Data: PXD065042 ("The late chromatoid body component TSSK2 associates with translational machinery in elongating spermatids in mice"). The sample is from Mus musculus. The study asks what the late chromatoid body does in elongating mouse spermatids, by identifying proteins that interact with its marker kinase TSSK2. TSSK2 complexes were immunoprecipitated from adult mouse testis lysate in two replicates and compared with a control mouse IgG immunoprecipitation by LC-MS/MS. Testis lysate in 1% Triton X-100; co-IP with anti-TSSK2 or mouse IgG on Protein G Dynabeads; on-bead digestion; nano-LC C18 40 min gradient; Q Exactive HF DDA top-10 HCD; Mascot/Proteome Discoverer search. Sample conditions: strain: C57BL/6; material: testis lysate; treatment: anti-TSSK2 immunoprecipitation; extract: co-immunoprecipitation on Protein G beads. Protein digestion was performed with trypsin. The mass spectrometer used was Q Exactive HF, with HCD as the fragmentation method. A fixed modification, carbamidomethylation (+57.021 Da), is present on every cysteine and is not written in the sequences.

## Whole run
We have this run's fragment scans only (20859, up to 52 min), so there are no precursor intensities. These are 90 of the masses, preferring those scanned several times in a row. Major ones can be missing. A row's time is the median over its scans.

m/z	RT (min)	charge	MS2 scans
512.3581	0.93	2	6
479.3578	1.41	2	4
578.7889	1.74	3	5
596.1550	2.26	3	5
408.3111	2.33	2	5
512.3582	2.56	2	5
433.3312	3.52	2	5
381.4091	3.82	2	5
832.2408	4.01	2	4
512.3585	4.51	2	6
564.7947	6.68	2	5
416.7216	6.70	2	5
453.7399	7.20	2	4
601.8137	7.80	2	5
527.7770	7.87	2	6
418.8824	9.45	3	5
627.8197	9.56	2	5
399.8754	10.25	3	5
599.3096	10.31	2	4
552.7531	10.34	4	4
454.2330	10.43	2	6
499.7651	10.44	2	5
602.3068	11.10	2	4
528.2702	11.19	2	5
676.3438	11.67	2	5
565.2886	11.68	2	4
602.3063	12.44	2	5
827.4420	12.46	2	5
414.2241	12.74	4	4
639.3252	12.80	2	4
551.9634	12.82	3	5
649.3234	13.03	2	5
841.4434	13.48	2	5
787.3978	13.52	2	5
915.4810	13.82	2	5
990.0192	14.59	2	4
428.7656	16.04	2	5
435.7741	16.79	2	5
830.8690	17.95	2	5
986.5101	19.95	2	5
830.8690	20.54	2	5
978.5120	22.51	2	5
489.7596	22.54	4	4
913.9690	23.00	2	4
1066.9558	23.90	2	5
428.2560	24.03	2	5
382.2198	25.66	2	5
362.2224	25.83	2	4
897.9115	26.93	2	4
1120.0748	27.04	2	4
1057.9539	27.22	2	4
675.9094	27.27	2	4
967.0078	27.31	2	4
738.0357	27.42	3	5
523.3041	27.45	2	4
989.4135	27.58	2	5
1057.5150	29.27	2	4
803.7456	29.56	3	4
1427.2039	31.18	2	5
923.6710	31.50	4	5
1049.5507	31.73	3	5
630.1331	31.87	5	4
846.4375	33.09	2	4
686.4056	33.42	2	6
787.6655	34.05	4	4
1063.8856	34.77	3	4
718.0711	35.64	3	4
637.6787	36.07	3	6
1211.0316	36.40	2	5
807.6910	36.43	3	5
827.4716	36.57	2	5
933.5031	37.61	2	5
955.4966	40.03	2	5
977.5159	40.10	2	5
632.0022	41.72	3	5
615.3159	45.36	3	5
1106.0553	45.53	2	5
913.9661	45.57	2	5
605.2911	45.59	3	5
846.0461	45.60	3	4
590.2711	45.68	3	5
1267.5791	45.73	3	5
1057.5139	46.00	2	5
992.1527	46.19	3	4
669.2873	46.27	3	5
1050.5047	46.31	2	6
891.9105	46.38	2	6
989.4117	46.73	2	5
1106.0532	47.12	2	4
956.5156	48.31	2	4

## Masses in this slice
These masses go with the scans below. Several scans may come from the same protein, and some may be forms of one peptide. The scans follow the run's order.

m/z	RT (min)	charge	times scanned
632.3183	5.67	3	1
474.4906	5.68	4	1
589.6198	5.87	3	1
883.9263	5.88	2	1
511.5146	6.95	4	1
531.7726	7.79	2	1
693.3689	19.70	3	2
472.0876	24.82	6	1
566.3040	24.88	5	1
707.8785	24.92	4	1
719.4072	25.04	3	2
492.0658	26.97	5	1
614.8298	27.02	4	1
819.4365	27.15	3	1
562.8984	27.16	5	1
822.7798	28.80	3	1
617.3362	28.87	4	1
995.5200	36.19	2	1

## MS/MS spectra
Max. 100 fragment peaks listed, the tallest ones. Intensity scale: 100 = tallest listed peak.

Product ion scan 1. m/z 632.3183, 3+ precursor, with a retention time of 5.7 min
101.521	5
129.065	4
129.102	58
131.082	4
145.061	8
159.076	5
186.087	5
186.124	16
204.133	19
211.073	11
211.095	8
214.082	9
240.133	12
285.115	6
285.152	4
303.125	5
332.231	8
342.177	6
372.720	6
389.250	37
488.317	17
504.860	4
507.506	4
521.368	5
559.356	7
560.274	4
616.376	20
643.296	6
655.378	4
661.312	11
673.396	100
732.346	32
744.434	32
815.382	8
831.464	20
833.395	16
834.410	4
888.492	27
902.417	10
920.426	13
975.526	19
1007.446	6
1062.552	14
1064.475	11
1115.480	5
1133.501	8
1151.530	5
Ions assigned: 204.133 [y2] | 332.231 [y3] | 389.250 [y4] | 488.317 [y5] | 559.356 [y6] | 616.376 [y7] | 673.396 [y8] | 744.434 [y9] | 372.720 [y9^2] | 831.464 [y10] | 888.492 [y11] | 975.526 [y12] | 1062.552 [y13] | 560.274 [b6] | 661.312 [b7] | 732.346 [b8] | 833.395 [b9] | 920.426 [b10] | 1007.446 [b11] | 1064.475 [b12] | 1151.530 [b13] | 129.102 [y1-18] | 186.124 [y2-18] | 240.133 [b2-18] | 643.296 [b7-18] | 815.382 [b9-18] | 902.417 [b10-18] | 1133.501 [b13-18] | 129.065 [int(AG)] | 131.082 [int(GT-28)] | 145.061 [int(GS)] | 159.076 [int(GT)] | 186.087 [int(AGG)] | 285.152 [int(GGAV)]
Candidate sequences:
1) KEGTGSTATSSGSAGGAVGKGK, 0.99
Protein: Eukaryotic translation initiation factor 3 subunit H (Eif3h, Q91WK2)

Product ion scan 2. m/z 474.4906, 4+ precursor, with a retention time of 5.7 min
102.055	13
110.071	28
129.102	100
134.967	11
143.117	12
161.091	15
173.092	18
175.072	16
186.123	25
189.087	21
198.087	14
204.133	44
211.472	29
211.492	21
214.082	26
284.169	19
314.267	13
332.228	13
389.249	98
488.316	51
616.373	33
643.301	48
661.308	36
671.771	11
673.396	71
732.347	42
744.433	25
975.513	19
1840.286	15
Same neutral mass as scan 1, at another charge and at about the same time. The peaks in common include that scan's y2, y3, y4, y5, y7, y8, y9 and y12.
Ions assigned: 204.133 [y2] | 332.228 [y3] | 389.249 [y4] | 488.316 [y5] | 616.373 [y7] | 673.396 [y8] | 744.433 [y9] | 975.513 [y12] | 661.308 [b7] | 732.347 [b8] | 129.102 [y1-18] | 186.123 [y2-18] | 643.301 [b7-18] | 161.091 [int(ST-28)] | 173.092 [int(TA)] | 175.072 [int(SS)] | 189.087 [int(ST)] | 102.055 [E immonium]
Candidate sequences:
1) KEGTGSTATSSGSAGGAVGKGK, 0.90
Protein: Eukaryotic translation initiation factor 3 subunit H (Eif3h, Q91WK2)

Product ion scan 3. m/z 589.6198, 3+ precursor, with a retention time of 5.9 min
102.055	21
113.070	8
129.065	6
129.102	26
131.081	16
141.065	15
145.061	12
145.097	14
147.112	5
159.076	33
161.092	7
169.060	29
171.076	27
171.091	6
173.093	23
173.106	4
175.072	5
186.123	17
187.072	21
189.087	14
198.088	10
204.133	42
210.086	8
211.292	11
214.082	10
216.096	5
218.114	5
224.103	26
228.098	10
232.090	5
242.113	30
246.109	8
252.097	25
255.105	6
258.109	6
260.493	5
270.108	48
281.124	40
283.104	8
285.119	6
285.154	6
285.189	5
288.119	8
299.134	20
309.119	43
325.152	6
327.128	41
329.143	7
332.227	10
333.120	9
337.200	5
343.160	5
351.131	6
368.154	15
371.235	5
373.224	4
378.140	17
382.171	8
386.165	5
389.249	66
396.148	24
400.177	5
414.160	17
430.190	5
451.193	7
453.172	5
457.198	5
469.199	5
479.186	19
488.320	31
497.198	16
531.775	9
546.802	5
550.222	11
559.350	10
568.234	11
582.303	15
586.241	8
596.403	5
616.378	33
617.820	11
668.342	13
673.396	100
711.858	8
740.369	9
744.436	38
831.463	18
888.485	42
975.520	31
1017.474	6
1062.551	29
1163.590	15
Relative to scan 1, the neutral mass is about 128.10 Da lighter. The peaks in common include scan 1's y6, y7, y8, y9, y10, y11, y12 and y13.
Ions assigned: 147.112 [y1] | 204.133 [y2] | 332.227 [y3] | 389.249 [y4] | 488.320 [y5] | 559.350 [y6] | 616.378 [y7] | 673.396 [y8] | 337.200 [y8^2] | 744.436 [y9] | 831.463 [y10] | 888.485 [y11] | 975.520 [y12] | 1062.551 [y13] | 531.775 [y13^2] | 1163.590 [y14] | 582.303 [y14^2] | 617.820 [y15^2] | 668.342 [y16^2] | 711.858 [y17^2] | 740.369 [y18^2] | 187.072 [b2] | 288.119 [b3] | 129.102 [y1-18] | 186.123 [y2-18] | 371.235 [y4-18] | 169.060 [b2-18] | 270.108 [b3-18] | 327.128 [b4-18] | 414.160 [b5-18] | 586.241 [b7-18] | 102.055 [a1] | 159.076 [a2] | 129.065 [int(AG)] | 145.061 [int(GS)] | 145.097 [int(TA-28)] | 161.092 [int(ST-28)] | 171.076 [int(ST-18)] | 173.093 [int(TA)] | 175.072 [int(SS)] | 189.087 [int(ST)] | 198.088 [int(GTG-18)] | 214.082 [int(SSG-18)] | 216.096 [int(GTG)] | 228.098 [int(TGS-18)] | 232.090 [int(SSG)] | 246.109 [int(TGS)] | 285.154 [int(GGAV)] | 285.189 [int(VGK)]
Candidate sequences:
1) EGTGSTATSSGSAGGAVGKGK, 0.99
Protein: Eukaryotic translation initiation factor 3 subunit H (Eif3h, Q91WK2)

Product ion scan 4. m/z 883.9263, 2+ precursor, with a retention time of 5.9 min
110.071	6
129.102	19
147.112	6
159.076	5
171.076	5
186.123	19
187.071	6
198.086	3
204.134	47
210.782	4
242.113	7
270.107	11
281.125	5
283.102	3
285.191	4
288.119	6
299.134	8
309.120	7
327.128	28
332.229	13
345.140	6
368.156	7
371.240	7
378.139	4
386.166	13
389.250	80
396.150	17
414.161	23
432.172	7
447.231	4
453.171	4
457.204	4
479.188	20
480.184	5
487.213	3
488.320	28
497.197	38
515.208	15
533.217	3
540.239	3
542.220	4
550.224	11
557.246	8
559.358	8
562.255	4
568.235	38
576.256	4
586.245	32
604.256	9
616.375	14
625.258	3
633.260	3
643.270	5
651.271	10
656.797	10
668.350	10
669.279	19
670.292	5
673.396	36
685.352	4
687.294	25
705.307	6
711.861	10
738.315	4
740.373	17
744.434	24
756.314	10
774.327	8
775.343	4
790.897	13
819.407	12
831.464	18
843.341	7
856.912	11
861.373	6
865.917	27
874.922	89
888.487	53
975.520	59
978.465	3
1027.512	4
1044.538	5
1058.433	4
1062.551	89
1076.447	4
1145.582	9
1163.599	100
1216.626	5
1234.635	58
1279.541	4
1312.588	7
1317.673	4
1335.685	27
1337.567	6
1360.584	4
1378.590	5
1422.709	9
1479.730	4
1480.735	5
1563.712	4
The same neutral mass as scan 3, in a different charge state and at about the same time. The peaks in common include scan 3's y10, y11, y12, y13, y14, y16^2, y17^2 and y18^2.
Ions assigned: 147.112 [y1] | 204.134 [y2] | 332.229 [y3] | 389.250 [y4] | 488.320 [y5] | 559.358 [y6] | 616.375 [y7] | 673.396 [y8] | 744.434 [y9] | 831.464 [y10] | 888.487 [y11] | 975.520 [y12] | 1062.551 [y13] | 1163.599 [y14] | 1234.635 [y15] | 1335.685 [y16] | 668.350 [y16^2] | 1422.709 [y17] | 711.861 [y17^2] | 1479.730 [y18] | 740.373 [y18^2] | 790.897 [y19^2] | 819.407 [y20^2] | 187.071 [b2] | 288.119 [b3] | 345.140 [b4] | 432.172 [b5] | 533.217 [b6] | 604.256 [b7] | 705.307 [b8] | 1279.541 [b16] | 1378.590 [b17] | 1563.712 [b19] | 129.102 [y1-18] | 186.123 [y2-18] | 371.240 [y4-18] | 1044.538 [y13-18] | 1145.582 [y14-18] | 1216.626 [y15-18] | 1317.673 [y16-18] | 270.107 [b3-18] | 327.128 [b4-18] | 414.161 [b5-18] | 515.208 [b6-18] | 586.245 [b7-18] | 687.294 [b8-18] | 774.327 [b9-18] | 1076.447 [b13-18] | 1360.584 [b17-18] | 159.076 [a2] | 874.922 [precursor-18^2] | 285.191 [int(VGK)] | 1480.735 [y18 13C]
Candidate sequences:
1) EGTGSTATSSGSAGGAVGKGK, 0.99
Protein: Eukaryotic translation initiation factor 3 subunit H (Eif3h, Q91WK2)

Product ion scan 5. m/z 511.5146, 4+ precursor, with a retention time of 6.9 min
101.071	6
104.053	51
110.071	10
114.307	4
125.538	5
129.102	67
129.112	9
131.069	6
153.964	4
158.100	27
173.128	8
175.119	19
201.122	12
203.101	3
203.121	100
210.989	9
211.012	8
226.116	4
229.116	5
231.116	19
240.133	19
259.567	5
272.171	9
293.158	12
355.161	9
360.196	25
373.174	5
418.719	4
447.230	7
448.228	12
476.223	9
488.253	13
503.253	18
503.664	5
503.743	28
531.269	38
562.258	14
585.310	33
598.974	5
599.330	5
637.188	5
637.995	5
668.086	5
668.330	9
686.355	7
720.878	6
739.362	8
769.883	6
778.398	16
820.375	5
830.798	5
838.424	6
Ions assigned: 175.119 [y1] | 585.310 [b6] | 720.878 [b15^2] | 293.158 [y5-18^2] | 104.053 [M immonium] | 110.071 [H immonium] | 129.112 [R immonium]
Candidate sequences:
1) LM[Oxidation]GPLGPPGGPAHELEVEAR, 0.60
2) anything else, 0.40
Protein: Protocadherin-16 (Dchs1, E9PVD3), if the peptide is right

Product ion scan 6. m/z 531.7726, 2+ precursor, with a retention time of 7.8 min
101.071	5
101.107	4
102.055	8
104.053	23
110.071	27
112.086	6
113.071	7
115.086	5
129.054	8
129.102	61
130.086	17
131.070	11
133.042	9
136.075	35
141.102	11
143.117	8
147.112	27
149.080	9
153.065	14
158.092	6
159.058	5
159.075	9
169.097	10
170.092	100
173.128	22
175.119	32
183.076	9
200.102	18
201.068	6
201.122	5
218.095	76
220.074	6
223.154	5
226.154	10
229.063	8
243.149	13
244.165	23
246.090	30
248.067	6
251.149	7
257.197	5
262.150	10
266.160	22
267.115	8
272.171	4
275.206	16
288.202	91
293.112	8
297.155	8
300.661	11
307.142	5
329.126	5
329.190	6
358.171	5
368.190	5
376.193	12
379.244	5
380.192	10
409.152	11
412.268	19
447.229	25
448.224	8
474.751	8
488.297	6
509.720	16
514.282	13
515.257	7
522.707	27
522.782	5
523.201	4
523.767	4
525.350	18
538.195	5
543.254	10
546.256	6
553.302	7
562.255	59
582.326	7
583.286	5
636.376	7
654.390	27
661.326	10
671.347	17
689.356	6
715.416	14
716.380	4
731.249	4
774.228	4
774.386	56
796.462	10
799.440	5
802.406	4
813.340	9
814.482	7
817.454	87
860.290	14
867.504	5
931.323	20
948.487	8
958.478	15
Ions assigned: 147.112 [y1] | 275.206 [y2] | 412.268 [y3] | 525.350 [y4] | 654.390 [y5] | 817.454 [y6] | 948.487 [y7] | 474.751 [y7^2] | 246.090 [b2] | 409.152 [b3] | 538.195 [b4] | 129.102 [y1-18] | 130.086 [y1-17] | 257.197 [y2-18] | 636.376 [y5-18] | 799.440 [y6-18] | 229.063 [b2-17] | 218.095 [a2] | 379.244 [int(LHK)] | 380.192 [int(ELH)] | 543.254 [int(YELH)] | 101.107 [K immonium] | 102.055 [E immonium] | 104.053 [M immonium] | 110.071 [H immonium] | 136.075 [Y immonium]
Candidate sequences:
1) NMYELHKK, 0.99
Protein: Eukaryotic translation initiation factor 3 subunit F (Eif3f, Q9DCH4)

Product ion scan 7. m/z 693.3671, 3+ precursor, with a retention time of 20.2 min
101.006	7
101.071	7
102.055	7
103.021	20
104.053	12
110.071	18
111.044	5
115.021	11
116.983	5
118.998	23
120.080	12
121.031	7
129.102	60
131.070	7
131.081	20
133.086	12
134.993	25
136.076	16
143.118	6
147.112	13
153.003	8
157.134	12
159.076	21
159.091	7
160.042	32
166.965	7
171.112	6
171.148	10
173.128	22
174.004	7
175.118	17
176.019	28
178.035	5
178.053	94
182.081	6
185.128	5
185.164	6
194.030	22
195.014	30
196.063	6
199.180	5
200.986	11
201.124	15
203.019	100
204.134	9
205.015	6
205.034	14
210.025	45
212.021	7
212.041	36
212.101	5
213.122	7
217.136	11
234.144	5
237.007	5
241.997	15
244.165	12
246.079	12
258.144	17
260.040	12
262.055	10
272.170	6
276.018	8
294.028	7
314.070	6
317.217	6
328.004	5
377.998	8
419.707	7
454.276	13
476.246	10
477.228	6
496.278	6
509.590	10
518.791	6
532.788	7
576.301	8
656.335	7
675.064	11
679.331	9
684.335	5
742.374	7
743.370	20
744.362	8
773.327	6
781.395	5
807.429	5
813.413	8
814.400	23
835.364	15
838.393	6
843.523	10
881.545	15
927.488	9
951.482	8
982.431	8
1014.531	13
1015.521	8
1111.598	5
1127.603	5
Ions assigned: 147.112 [y1] | 204.134 [y2] | 317.217 [y3] | 454.276 [y4] | 656.335 [y6] | 743.370 [y7] | 814.400 [y8] | 927.488 [y9] | 1127.603 [y11] | 159.076 [b2] | 258.144 [b3] | 838.393 [b8] | 419.707 [b8^2] | 951.482 [b9] | 476.246 [b9^2] | 532.788 [b10^2] | 576.301 [b11^2] | 129.102 [y1-18] | 131.081 [a2] | 102.055 [E immonium] | 110.071 [H immonium]
Candidate sequences:
1) SAVADKHELLSLASSN[Deamidated]HLGK, 0.98
Protein: Eukaryotic translation initiation factor 3 subunit H (Eif3h, Q91WK2)

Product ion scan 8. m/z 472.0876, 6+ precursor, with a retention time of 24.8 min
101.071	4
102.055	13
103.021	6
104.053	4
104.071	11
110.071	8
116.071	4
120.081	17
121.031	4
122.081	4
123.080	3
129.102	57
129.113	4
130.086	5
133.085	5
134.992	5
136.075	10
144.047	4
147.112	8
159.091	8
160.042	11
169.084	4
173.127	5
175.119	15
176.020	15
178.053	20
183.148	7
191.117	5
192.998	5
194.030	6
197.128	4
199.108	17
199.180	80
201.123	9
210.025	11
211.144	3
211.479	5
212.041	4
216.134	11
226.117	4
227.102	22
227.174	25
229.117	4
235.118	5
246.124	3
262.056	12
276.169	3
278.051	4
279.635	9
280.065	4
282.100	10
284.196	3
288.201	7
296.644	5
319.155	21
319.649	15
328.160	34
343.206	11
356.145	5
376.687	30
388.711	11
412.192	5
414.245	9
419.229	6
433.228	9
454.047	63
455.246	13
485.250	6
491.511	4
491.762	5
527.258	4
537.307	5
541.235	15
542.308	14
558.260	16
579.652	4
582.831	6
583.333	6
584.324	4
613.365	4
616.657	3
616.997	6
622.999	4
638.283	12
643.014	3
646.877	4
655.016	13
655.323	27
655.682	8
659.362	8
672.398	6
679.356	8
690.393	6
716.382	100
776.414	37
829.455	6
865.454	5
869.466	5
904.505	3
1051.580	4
Ions assigned: 175.119 [y1] | 343.206 [y3] | 414.245 [y4] | 542.308 [y5] | 679.356 [y6] | 776.414 [y7] | 388.711 [y7^2] | 904.505 [y8] | 1051.580 [y9] | 582.831 [y10^2] | 646.877 [y11^2] | 690.393 [y12^2] | 579.652 [y15^3] | 655.016 [y17^3] | 558.260 [b5] | 279.635 [b5^2] | 655.323 [b6] | 328.160 [b6^2] | 376.687 [b7^2] | 865.454 [b8] | 433.228 [b8^2] | 412.192 [b4-17] | 541.235 [b5-17] | 638.283 [b6-17] | 319.155 [b6-18^2] | 319.649 [b6-17^2] | 101.071 [a1] | 356.145 [int(PEE)] | 102.055 [E immonium] | 110.071 [H immonium] | 120.081 [F immonium] | 129.113 [R immonium] | 583.333 [y10^2 13C]
Candidate sequences:
1) QSRGEPPLPEEDLSKLFKPHQAPAR, 0.99
Protein: Eukaryotic translation initiation factor 3 subunit H (Eif3h, Q91WK2)

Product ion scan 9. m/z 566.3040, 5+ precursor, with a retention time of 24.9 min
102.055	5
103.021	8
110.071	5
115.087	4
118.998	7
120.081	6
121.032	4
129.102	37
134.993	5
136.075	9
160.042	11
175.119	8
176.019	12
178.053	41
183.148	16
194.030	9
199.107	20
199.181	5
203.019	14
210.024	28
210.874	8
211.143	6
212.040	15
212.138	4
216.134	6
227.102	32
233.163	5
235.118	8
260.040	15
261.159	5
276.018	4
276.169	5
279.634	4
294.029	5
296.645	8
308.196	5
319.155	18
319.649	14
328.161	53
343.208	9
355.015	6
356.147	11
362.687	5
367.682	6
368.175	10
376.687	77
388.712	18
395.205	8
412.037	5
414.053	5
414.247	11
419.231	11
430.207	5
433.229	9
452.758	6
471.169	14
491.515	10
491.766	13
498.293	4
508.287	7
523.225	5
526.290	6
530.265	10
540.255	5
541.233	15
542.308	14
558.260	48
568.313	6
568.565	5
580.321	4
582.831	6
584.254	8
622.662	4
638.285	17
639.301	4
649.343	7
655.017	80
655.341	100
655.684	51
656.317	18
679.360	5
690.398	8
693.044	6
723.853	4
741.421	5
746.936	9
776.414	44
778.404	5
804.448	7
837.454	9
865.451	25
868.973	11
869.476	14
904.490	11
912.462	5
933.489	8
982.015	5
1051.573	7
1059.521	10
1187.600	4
Same neutral mass as scan 8, at another charge and at about the same time. Recurring here: scan 8's y5, y6, y7, y7^2, y9, y10^2, y12^2 and y17^3.
Ions assigned: 175.119 [y1] | 343.208 [y3] | 414.247 [y4] | 542.308 [y5] | 679.360 [y6] | 776.414 [y7] | 388.712 [y7^2] | 452.758 [y8^2] | 1051.573 [y9] | 526.290 [y9^2] | 582.831 [y10^2] | 690.398 [y12^2] | 746.936 [y13^2] | 498.293 [y13^3] | 804.448 [y14^2] | 868.973 [y15^2] | 933.489 [y16^2] | 622.662 [y16^3] | 982.015 [y17^2] | 655.017 [y17^3] | 558.260 [b5] | 279.634 [b5^2] | 328.161 [b6^2] | 376.687 [b7^2] | 865.451 [b8] | 433.229 [b8^2] | 540.255 [b5-18] | 541.233 [b5-17] | 638.285 [b6-17] | 319.155 [b6-18^2] | 319.649 [b6-17^2] | 367.682 [b7-18^2] | 368.175 [b7-17^2] | 530.265 [a5] | 837.454 [a8] | 183.148 [int(PL-28)] | 199.107 [int(EP-28)] | 211.143 [int(PL)] | 216.134 [int(SK)] | 227.102 [int(EP)] | 233.163 [int(LF-28)] | 235.118 [int(PH)] | 261.159 [int(LF)] | 276.169 [int(FK)] | 308.196 [int(PPL)] | 356.147 [int(PEE)] | 471.169 [int(PEED)] | 584.254 [int(PEEDL)] | 102.055 [E immonium] | 110.071 [H immonium] | 120.081 [F immonium] | 869.476 [y15^2 13C]
Candidate sequences:
1) QSRGEPPLPEEDLSKLFKPHQAPAR, 0.99
Protein: Eukaryotic translation initiation factor 3 subunit H (Eif3h, Q91WK2)

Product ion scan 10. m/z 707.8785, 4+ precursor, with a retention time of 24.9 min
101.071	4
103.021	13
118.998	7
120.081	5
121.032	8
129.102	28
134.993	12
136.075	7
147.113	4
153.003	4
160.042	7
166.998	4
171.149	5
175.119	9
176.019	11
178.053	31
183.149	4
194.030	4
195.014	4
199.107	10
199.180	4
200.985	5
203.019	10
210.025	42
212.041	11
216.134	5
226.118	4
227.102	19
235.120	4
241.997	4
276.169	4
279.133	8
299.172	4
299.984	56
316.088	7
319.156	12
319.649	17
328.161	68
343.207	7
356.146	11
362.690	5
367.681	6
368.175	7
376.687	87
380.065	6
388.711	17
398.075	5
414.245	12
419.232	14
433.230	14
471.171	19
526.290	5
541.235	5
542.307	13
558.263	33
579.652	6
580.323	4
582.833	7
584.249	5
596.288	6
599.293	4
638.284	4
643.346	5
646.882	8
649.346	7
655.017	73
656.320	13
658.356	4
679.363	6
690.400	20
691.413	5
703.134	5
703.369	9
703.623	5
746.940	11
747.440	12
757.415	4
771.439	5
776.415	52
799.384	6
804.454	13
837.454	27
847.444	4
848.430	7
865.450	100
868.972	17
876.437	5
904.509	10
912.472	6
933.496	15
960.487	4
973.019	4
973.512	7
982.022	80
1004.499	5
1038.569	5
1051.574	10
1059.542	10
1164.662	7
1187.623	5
Ions assigned: 175.119 [y1] | 343.207 [y3] | 414.245 [y4] | 542.307 [y5] | 679.363 [y6] | 776.415 [y7] | 388.711 [y7^2] | 904.509 [y8] | 1051.574 [y9] | 526.290 [y9^2] | 1164.662 [y10] | 582.833 [y10^2] | 646.882 [y11^2] | 690.400 [y12^2] | 746.940 [y13^2] | 804.454 [y14^2] | 868.972 [y15^2] | 579.652 [y15^3] | 933.496 [y16^2] | 982.022 [y17^2] | 655.017 [y17^3] | 1038.569 [y18^2] | 757.415 [y20^3] | 558.263 [b5] | 328.161 [b6^2] | 376.687 [b7^2] | 865.450 [b8] | 433.230 [b8^2] | 973.019 [y17-18^2] | 973.512 [y17-17^2] | 541.235 [b5-17] | 638.284 [b6-17] | 319.156 [b6-18^2] | 319.649 [b6-17^2] | 367.681 [b7-18^2] | 368.175 [b7-17^2] | 847.444 [b8-18] | 848.430 [b8-17] | 101.071 [a1] | 837.454 [a8] | 703.369 [precursor-17^4] | 199.107 [int(EP-28)] | 216.134 [int(SK)] | 227.102 [int(EP)] | 235.120 [int(PH)] | 276.169 [int(FK)] | 356.146 [int(PEE)] | 471.171 [int(PEED)] | 120.081 [F immonium] | 703.623 [precursor-17^4 13C] | 747.440 [y13^2 13C]
Candidate sequences:
1) QSRGEPPLPEEDLSKLFKPHQAPAR via the M+1 peak, 0.99
Protein: Eukaryotic translation initiation factor 3 subunit H (Eif3h, Q91WK2)

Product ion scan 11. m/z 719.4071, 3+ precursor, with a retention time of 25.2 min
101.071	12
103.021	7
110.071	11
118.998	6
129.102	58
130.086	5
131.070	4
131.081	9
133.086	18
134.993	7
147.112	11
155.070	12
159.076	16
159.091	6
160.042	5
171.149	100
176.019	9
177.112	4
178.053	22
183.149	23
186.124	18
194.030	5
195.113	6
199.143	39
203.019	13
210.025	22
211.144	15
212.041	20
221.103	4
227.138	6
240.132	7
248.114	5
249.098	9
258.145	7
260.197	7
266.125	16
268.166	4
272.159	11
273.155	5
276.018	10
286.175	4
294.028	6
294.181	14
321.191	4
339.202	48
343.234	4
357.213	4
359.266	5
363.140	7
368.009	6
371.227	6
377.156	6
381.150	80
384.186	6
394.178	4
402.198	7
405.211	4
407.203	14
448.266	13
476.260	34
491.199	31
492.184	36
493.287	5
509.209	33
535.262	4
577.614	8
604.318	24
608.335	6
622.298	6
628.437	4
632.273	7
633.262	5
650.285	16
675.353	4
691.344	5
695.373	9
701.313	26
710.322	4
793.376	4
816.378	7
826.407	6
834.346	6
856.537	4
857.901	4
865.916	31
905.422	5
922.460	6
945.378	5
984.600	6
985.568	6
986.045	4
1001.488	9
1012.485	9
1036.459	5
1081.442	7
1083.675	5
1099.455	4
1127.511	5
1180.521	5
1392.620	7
Ions assigned: 147.112 [y1] | 260.197 [y2] | 359.266 [y3] | 628.437 [y6] | 856.537 [y8] | 984.600 [y9] | 1083.675 [y10] | 186.124 [b2] | 816.378 [b10] | 129.102 [y1-18] | 130.086 [y1-17] | 101.071 [Q immonium]
Candidate sequences:
1) GKGGSGDSAVKQVQIDGLVVLK via the M+1 peak, 0.75
2) anything else, 0.25
Protein: Eukaryotic translation initiation factor 3 subunit H (Eif3h, Q91WK2), if the peptide is right

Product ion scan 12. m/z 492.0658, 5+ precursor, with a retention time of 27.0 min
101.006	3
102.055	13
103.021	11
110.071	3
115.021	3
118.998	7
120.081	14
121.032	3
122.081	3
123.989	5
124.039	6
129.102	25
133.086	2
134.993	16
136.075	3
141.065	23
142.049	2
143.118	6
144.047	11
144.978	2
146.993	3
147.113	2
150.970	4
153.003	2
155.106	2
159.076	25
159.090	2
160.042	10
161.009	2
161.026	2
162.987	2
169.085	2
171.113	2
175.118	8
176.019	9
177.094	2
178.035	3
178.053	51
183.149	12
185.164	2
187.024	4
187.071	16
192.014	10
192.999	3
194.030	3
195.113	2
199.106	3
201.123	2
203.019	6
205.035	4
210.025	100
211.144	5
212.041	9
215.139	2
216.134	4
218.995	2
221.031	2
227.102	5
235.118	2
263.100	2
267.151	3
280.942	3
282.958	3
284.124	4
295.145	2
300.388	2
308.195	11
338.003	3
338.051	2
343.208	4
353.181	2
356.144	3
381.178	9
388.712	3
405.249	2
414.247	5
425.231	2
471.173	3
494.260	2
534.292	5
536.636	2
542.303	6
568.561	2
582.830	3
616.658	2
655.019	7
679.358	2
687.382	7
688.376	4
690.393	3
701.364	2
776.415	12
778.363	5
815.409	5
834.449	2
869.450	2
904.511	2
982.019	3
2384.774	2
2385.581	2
Against scan 8, this peptide measures about 371.19 Da lighter. Recurring here: scan 8's y5, y6, y7, y7^2, y8, y10^2, y12^2 and y17^3. Moved by the same mass: that scan's b5 to 187.071 (b2 here), b8 to 494.260 (b5 here).
Ions assigned: 175.118 [y1] | 343.208 [y3] | 414.247 [y4] | 542.303 [y5] | 679.358 [y6] | 776.415 [y7] | 388.712 [y7^2] | 904.511 [y8] | 582.830 [y10^2] | 690.393 [y12^2] | 536.636 [y14^3] | 982.019 [y17^2] | 655.019 [y17^3] | 187.071 [b2] | 284.124 [b3] | 381.178 [b4] | 494.260 [b5] | 159.076 [a2] | 353.181 [a4] | 308.195 [int(PPL)] | 356.144 [int(PEE)] | 405.249 [int(PPLP)] | 471.173 [int(PEED)] | 534.292 [int(PPLPE)] | 102.055 [E immonium] | 110.071 [H immonium] | 120.081 [F immonium]
Candidate sequences:
1) GEPPLPEEDLSKLFKPHQAPAR, 0.99
Protein: Eukaryotic translation initiation factor 3 subunit H (Eif3h, Q91WK2)

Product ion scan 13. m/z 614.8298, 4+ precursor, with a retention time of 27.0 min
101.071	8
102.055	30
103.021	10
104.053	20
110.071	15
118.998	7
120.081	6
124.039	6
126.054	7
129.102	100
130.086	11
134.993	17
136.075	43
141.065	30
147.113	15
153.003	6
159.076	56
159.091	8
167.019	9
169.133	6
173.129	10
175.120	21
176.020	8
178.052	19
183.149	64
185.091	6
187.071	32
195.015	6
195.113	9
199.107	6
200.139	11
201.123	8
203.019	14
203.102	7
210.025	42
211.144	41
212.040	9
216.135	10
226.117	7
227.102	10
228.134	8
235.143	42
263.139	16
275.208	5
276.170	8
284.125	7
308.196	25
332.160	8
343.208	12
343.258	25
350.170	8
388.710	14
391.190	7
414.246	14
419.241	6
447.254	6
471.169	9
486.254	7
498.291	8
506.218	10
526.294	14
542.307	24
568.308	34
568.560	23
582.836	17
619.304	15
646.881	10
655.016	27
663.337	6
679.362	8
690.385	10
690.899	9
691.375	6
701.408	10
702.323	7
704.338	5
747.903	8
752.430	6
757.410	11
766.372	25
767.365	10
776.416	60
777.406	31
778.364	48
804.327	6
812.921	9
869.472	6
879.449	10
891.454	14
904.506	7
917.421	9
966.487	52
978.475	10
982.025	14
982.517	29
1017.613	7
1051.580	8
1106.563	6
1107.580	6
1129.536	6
Same neutral mass as scan 12, at another charge and at about the same time. Shared peaks include that scan's y5, y6, y7, y7^2, y8, y10^2, y17^2 and y17^3.
Ions assigned: 175.120 [y1] | 343.208 [y3] | 414.246 [y4] | 542.307 [y5] | 679.362 [y6] | 776.416 [y7] | 388.710 [y7^2] | 904.506 [y8] | 1051.580 [y9] | 526.294 [y9^2] | 582.836 [y10^2] | 646.881 [y11^2] | 498.291 [y13^3] | 982.025 [y17^2] | 655.016 [y17^3] | 757.410 [y20^3] | 568.308 [y20^4] | 187.071 [b2] | 284.125 [b3] | 263.139 [y5-17^2] | 159.076 [a2] | 308.196 [int(PPL)] | 471.169 [int(PEED)] | 663.337 [int(PPLPEE)] | 101.071 [Q immonium] | 102.055 [E immonium] | 110.071 [H immonium] | 120.081 [F immonium] | 568.560 [y20^4 13C]
Candidate sequences:
1) GEPPLPEEDLSKLFKPHQAPAR, 0.99
Protein: Eukaryotic translation initiation factor 3 subunit H (Eif3h, Q91WK2)

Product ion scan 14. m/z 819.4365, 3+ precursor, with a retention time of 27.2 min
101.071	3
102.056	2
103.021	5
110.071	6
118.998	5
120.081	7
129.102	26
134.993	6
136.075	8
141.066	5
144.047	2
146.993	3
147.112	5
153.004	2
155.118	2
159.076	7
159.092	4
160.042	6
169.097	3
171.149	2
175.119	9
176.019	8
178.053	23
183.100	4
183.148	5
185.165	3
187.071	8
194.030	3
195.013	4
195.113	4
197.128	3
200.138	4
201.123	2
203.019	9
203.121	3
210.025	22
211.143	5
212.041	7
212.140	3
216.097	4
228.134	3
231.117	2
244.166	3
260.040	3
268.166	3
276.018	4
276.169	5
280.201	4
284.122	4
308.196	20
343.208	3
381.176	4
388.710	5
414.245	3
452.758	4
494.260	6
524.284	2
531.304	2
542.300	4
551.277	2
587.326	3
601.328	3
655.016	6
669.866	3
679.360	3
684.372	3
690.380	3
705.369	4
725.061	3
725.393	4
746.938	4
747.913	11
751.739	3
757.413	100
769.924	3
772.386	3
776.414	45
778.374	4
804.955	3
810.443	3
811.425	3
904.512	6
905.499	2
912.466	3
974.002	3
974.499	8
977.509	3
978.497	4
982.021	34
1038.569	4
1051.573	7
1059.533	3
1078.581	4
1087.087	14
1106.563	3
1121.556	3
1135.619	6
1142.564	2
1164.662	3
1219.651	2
Same neutral mass as scan 13, in a different charge state and at about the same time. Recurring here: that scan's y5, y6, y7, y7^2, y8, y9, y17^2 and y20^3.
Ions assigned: 175.119 [y1] | 343.208 [y3] | 414.245 [y4] | 542.300 [y5] | 679.360 [y6] | 776.414 [y7] | 388.710 [y7^2] | 904.512 [y8] | 452.758 [y8^2] | 1051.573 [y9] | 1164.662 [y10] | 746.938 [y13^2] | 982.021 [y17^2] | 1038.569 [y18^2] | 1087.087 [y19^2] | 725.061 [y19^3] | 1135.619 [y20^2] | 757.413 [y20^3] | 187.071 [b2] | 284.122 [b3] | 381.176 [b4] | 494.260 [b5] | 1078.581 [y19-17^2] | 159.076 [a2] | 308.196 [int(PPL)] | 101.071 [Q immonium] | 102.056 [E immonium] | 110.071 [H immonium] | 120.081 [F immonium] | 725.393 [y19^3 13C]
Candidate sequences:
1) GEPPLPEEDLSKLFKPHQAPAR, 0.99
Protein: Eukaryotic translation initiation factor 3 subunit H (Eif3h, Q91WK2)

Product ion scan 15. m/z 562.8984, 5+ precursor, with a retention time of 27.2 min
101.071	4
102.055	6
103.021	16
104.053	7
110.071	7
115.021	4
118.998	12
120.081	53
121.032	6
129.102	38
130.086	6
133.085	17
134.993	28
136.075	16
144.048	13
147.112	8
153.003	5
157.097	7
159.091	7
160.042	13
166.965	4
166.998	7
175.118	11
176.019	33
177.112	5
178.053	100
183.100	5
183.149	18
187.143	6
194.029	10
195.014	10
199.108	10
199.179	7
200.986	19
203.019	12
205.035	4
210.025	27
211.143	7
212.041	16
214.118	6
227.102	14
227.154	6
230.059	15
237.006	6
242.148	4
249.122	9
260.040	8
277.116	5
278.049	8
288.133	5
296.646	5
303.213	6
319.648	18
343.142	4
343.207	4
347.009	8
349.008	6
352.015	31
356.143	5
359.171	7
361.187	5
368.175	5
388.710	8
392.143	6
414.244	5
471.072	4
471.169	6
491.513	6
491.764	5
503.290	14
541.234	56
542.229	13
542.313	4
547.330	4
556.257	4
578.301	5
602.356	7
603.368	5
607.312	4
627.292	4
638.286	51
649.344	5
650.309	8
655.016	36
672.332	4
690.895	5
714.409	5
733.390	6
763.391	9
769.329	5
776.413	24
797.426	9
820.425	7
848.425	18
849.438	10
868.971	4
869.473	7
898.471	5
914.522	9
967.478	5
Against scan 8, the neutral mass is about 17.03 Da lighter. Recurring here: scan 8's y1, y3, y4, y7, y7^2 and y17^3. Moved by the same mass, divided by the ion's charge: scan 8's b5 to 541.234, b6 to 638.286, b6^2 to 319.648, b7^2 to 368.175, b8 to 848.425.
Ions assigned: 175.118 [y1] | 343.207 [y3] | 414.244 [y4] | 776.413 [y7] | 388.710 [y7^2] | 868.971 [y15^2] | 655.016 [y17^3] | 541.234 [b5] | 638.286 [b6] | 319.648 [b6^2] | 368.175 [b7^2] | 848.425 [b8] | 359.171 [b7-18^2] | 820.425 [a8] | 356.143 [int(PEE)] | 471.169 [int(PEED)] | 101.071 [Q immonium] | 102.055 [E immonium] | 110.071 [H immonium] | 120.081 [F immonium] | 869.473 [y15^2 13C]
Candidate sequences:
1) [Gln->pyro-Glu]-QSRGEPPLPEEDLSKLFKPHQAPAR, 0.90
Protein: Eukaryotic translation initiation factor 3 subunit H (Eif3h, Q91WK2)

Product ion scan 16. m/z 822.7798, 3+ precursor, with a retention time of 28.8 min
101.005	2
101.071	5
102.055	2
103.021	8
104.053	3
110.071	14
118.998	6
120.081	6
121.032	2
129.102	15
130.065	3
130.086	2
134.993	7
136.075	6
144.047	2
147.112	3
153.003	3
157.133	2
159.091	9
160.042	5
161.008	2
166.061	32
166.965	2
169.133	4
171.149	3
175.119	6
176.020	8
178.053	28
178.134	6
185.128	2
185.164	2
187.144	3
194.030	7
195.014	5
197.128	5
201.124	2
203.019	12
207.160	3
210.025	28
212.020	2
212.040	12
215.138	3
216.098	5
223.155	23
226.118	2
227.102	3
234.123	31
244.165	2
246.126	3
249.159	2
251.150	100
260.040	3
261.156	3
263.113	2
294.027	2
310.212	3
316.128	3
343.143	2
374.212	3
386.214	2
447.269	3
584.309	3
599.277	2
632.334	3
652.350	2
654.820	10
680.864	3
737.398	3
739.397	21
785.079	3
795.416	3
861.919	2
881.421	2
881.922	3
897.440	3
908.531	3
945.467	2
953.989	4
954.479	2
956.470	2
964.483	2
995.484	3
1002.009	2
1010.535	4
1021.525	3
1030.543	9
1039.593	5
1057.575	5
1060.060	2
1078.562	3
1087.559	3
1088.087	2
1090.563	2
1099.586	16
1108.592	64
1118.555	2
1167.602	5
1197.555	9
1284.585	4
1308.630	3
Ions assigned: 175.119 [y1] | 374.212 [y4] | 1308.630 [y11] | 654.820 [y11^2] | 861.919 [y15^2] | 897.440 [y16^2] | 953.989 [y17^2] | 1010.535 [y18^2] | 1060.060 [y19^2] | 1108.592 [y20^2] | 739.397 [y20^3] | 785.079 [y21^3] | 251.150 [b2] | 447.269 [b4] | 599.277 [y6-18] | 945.467 [y17-17^2] | 1002.009 [y18-17^2] | 1099.586 [y20-18^2] | 223.155 [a2] | 310.212 [int(PVI)] | 102.055 [E immonium] | 110.071 [H immonium] | 136.075 [Y immonium]
Candidate sequences:
1) LHPVILASIVDSYERRNEGAAR, 0.90
Protein: Eukaryotic translation initiation factor 3 subunit F (Eif3f, Q9DCH4)

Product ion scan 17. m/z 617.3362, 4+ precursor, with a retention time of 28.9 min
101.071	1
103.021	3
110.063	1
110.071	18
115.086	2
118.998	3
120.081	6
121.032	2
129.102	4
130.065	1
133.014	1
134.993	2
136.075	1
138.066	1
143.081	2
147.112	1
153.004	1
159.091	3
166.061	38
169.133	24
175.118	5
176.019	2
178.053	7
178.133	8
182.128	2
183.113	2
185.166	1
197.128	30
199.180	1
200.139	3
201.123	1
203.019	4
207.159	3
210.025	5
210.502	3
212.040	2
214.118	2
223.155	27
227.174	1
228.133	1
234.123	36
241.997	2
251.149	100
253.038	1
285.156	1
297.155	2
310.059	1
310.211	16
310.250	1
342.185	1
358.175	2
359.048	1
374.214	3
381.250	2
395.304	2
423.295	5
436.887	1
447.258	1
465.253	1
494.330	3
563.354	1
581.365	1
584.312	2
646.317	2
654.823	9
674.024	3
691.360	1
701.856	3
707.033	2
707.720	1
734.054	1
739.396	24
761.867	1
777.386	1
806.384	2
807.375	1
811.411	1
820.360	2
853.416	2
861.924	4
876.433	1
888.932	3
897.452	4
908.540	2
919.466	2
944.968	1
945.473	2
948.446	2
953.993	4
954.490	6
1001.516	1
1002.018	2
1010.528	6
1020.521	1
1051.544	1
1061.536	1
The same neutral mass as scan 16, at another charge and at about the same time. Recurring here: scan 16's y1, y4, y11^2, y15^2, y16^2, y17^2, y18^2 and y20^3.
Ions assigned: 175.118 [y1] | 374.214 [y4] | 465.253 [y8^2] | 654.823 [y11^2] | 436.887 [y11^3] | 761.867 [y13^2] | 861.924 [y15^2] | 897.452 [y16^2] | 953.993 [y17^2] | 1010.528 [y18^2] | 674.024 [y18^3] | 739.396 [y20^3] | 251.149 [b2] | 646.317 [y11-17^2] | 853.416 [y15-17^2] | 888.932 [y16-17^2] | 945.473 [y17-17^2] | 1001.516 [y18-18^2] | 1002.018 [y18-17^2] | 1051.544 [y19-17^2] | 223.155 [a2] | 115.086 [int(AA-28)] | 143.081 [int(AA)] | 169.133 [int(PV-28)] | 183.113 [int(SI-18)] | 197.128 [int(PV)] | 199.180 [int(IL-28)] | 201.123 [int(SI)] | 227.174 [int(IL)] | 310.211 [int(PVI)] | 423.295 [int(PVIL)] | 494.330 [int(PVILA)] | 581.365 [int(PVILAS)] | 110.071 [H immonium] | 136.075 [Y immonium] | 954.490 [y17^2 13C]
Candidate sequences:
1) LHPVILASIVDSYERRNEGAAR, 0.99
Protein: Eukaryotic translation initiation factor 3 subunit F (Eif3f, Q9DCH4)

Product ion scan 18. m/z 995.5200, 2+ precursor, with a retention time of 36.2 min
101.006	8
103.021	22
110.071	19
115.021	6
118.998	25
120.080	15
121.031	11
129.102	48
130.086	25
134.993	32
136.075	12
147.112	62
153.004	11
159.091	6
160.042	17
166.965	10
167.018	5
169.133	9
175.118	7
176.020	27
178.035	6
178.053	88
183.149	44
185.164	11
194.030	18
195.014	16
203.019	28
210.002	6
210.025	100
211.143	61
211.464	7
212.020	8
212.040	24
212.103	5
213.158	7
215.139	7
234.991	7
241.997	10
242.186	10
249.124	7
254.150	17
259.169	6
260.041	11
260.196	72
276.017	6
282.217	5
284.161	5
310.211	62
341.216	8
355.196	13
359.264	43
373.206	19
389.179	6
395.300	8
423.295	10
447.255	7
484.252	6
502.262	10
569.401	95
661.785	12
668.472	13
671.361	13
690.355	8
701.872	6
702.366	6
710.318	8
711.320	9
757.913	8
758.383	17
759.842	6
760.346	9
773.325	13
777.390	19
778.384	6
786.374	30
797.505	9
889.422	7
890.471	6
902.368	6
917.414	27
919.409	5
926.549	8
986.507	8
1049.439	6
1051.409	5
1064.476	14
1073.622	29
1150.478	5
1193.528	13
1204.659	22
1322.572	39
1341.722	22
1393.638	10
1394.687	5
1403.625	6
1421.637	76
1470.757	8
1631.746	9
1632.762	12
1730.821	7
Ions assigned: 147.112 [y1] | 260.196 [y2] | 359.264 [y3] | 569.401 [y5] | 668.472 [y6] | 797.505 [y7] | 926.549 [y8] | 1073.622 [y9] | 1204.659 [y10] | 1341.722 [y11] | 671.361 [y11^2] | 1470.757 [y12] | 373.206 [b4] | 786.374 [b7] | 917.414 [b8] | 1064.476 [b9] | 1193.528 [b10] | 1322.572 [b11] | 661.785 [b11^2] | 1421.637 [b12] | 711.320 [b12^2] | 759.842 [b13^2] | 1631.746 [b14] | 1730.821 [b15] | 129.102 [y1-18] | 130.086 [y1-17] | 242.186 [y2-18] | 254.150 [b3-18] | 355.196 [b4-18] | 502.262 [b5-18] | 1403.625 [b12-18] | 758.383 [a7] | 889.422 [a8] | 1393.638 [a12] | 986.507 [precursor-18^2] | 183.149 [int(PI-28)] | 185.164 [int(IV-28)] | 211.143 [int(PI)] | 213.158 [int(IV)] | 215.139 [int(IT)] | 249.124 [int(TF)] | 310.211 [int(VPI)] | 423.295 [int(PIVI)] | 110.071 [H immonium] | 120.080 [F immonium] | 760.346 [b13^2 13C] | 1632.762 [b14 13C]
Candidate sequences:
1) ASITFEHMFEEVPIVIK, 0.99
Protein: Eukaryotic translation initiation factor 3 subunit H (Eif3h, Q91WK2)

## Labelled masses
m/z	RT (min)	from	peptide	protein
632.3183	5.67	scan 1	KEGTGSTATSSGSAGGAVGKGK	Eif3h
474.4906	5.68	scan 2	KEGTGSTATSSGSAGGAVGKGK	Eif3h
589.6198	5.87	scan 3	EGTGSTATSSGSAGGAVGKGK	Eif3h
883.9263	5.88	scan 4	EGTGSTATSSGSAGGAVGKGK	Eif3h
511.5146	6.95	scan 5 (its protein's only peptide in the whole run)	LM[Oxidation]GPLGPPGGPAHELEVEAR (uncertain)	Dchs1, if the peptide is right (rests on one peptide)
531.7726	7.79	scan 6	NMYELHKK	Eif3f
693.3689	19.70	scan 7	SAVADKHELLSLASSN[Deamidated]HLGK	Eif3h
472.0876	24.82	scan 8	QSRGEPPLPEEDLSKLFKPHQAPAR	Eif3h
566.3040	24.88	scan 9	QSRGEPPLPEEDLSKLFKPHQAPAR	Eif3h
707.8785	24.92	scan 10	QSRGEPPLPEEDLSKLFKPHQAPAR via the M+1 peak	Eif3h
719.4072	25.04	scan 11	GKGGSGDSAVKQVQIDGLVVLK via the M+1 peak (uncertain)	Eif3h, if the peptide is right
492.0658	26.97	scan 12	GEPPLPEEDLSKLFKPHQAPAR	Eif3h
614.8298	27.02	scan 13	GEPPLPEEDLSKLFKPHQAPAR	Eif3h
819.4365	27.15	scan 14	GEPPLPEEDLSKLFKPHQAPAR	Eif3h
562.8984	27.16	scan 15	[Gln->pyro-Glu]-QSRGEPPLPEEDLSKLFKPHQAPAR	Eif3h
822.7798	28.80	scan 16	LHPVILASIVDSYERRNEGAAR	Eif3f
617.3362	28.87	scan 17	LHPVILASIVDSYERRNEGAAR	Eif3f
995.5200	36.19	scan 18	ASITFEHMFEEVPIVIK	Eif3h

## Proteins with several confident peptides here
- Scans 1, 2, 3, 4, 7, 8, 9, 10, 12, 13, 14, 15 and 18: 6 peptides of Eukaryotic translation initiation factor 3 subunit H (Eif3h, Q91WK2). These scans cover residues 5-26, 190-206, 222-241 and 289-313 of its 352 residues. Scan 11 may belong here too.
- Scans 6, 16 and 17: 2 peptides of Eukaryotic translation initiation factor 3 subunit F (Eif3f, Q9DCH4). These scans cover residues 98-119 and 159-166 of its 361 residues.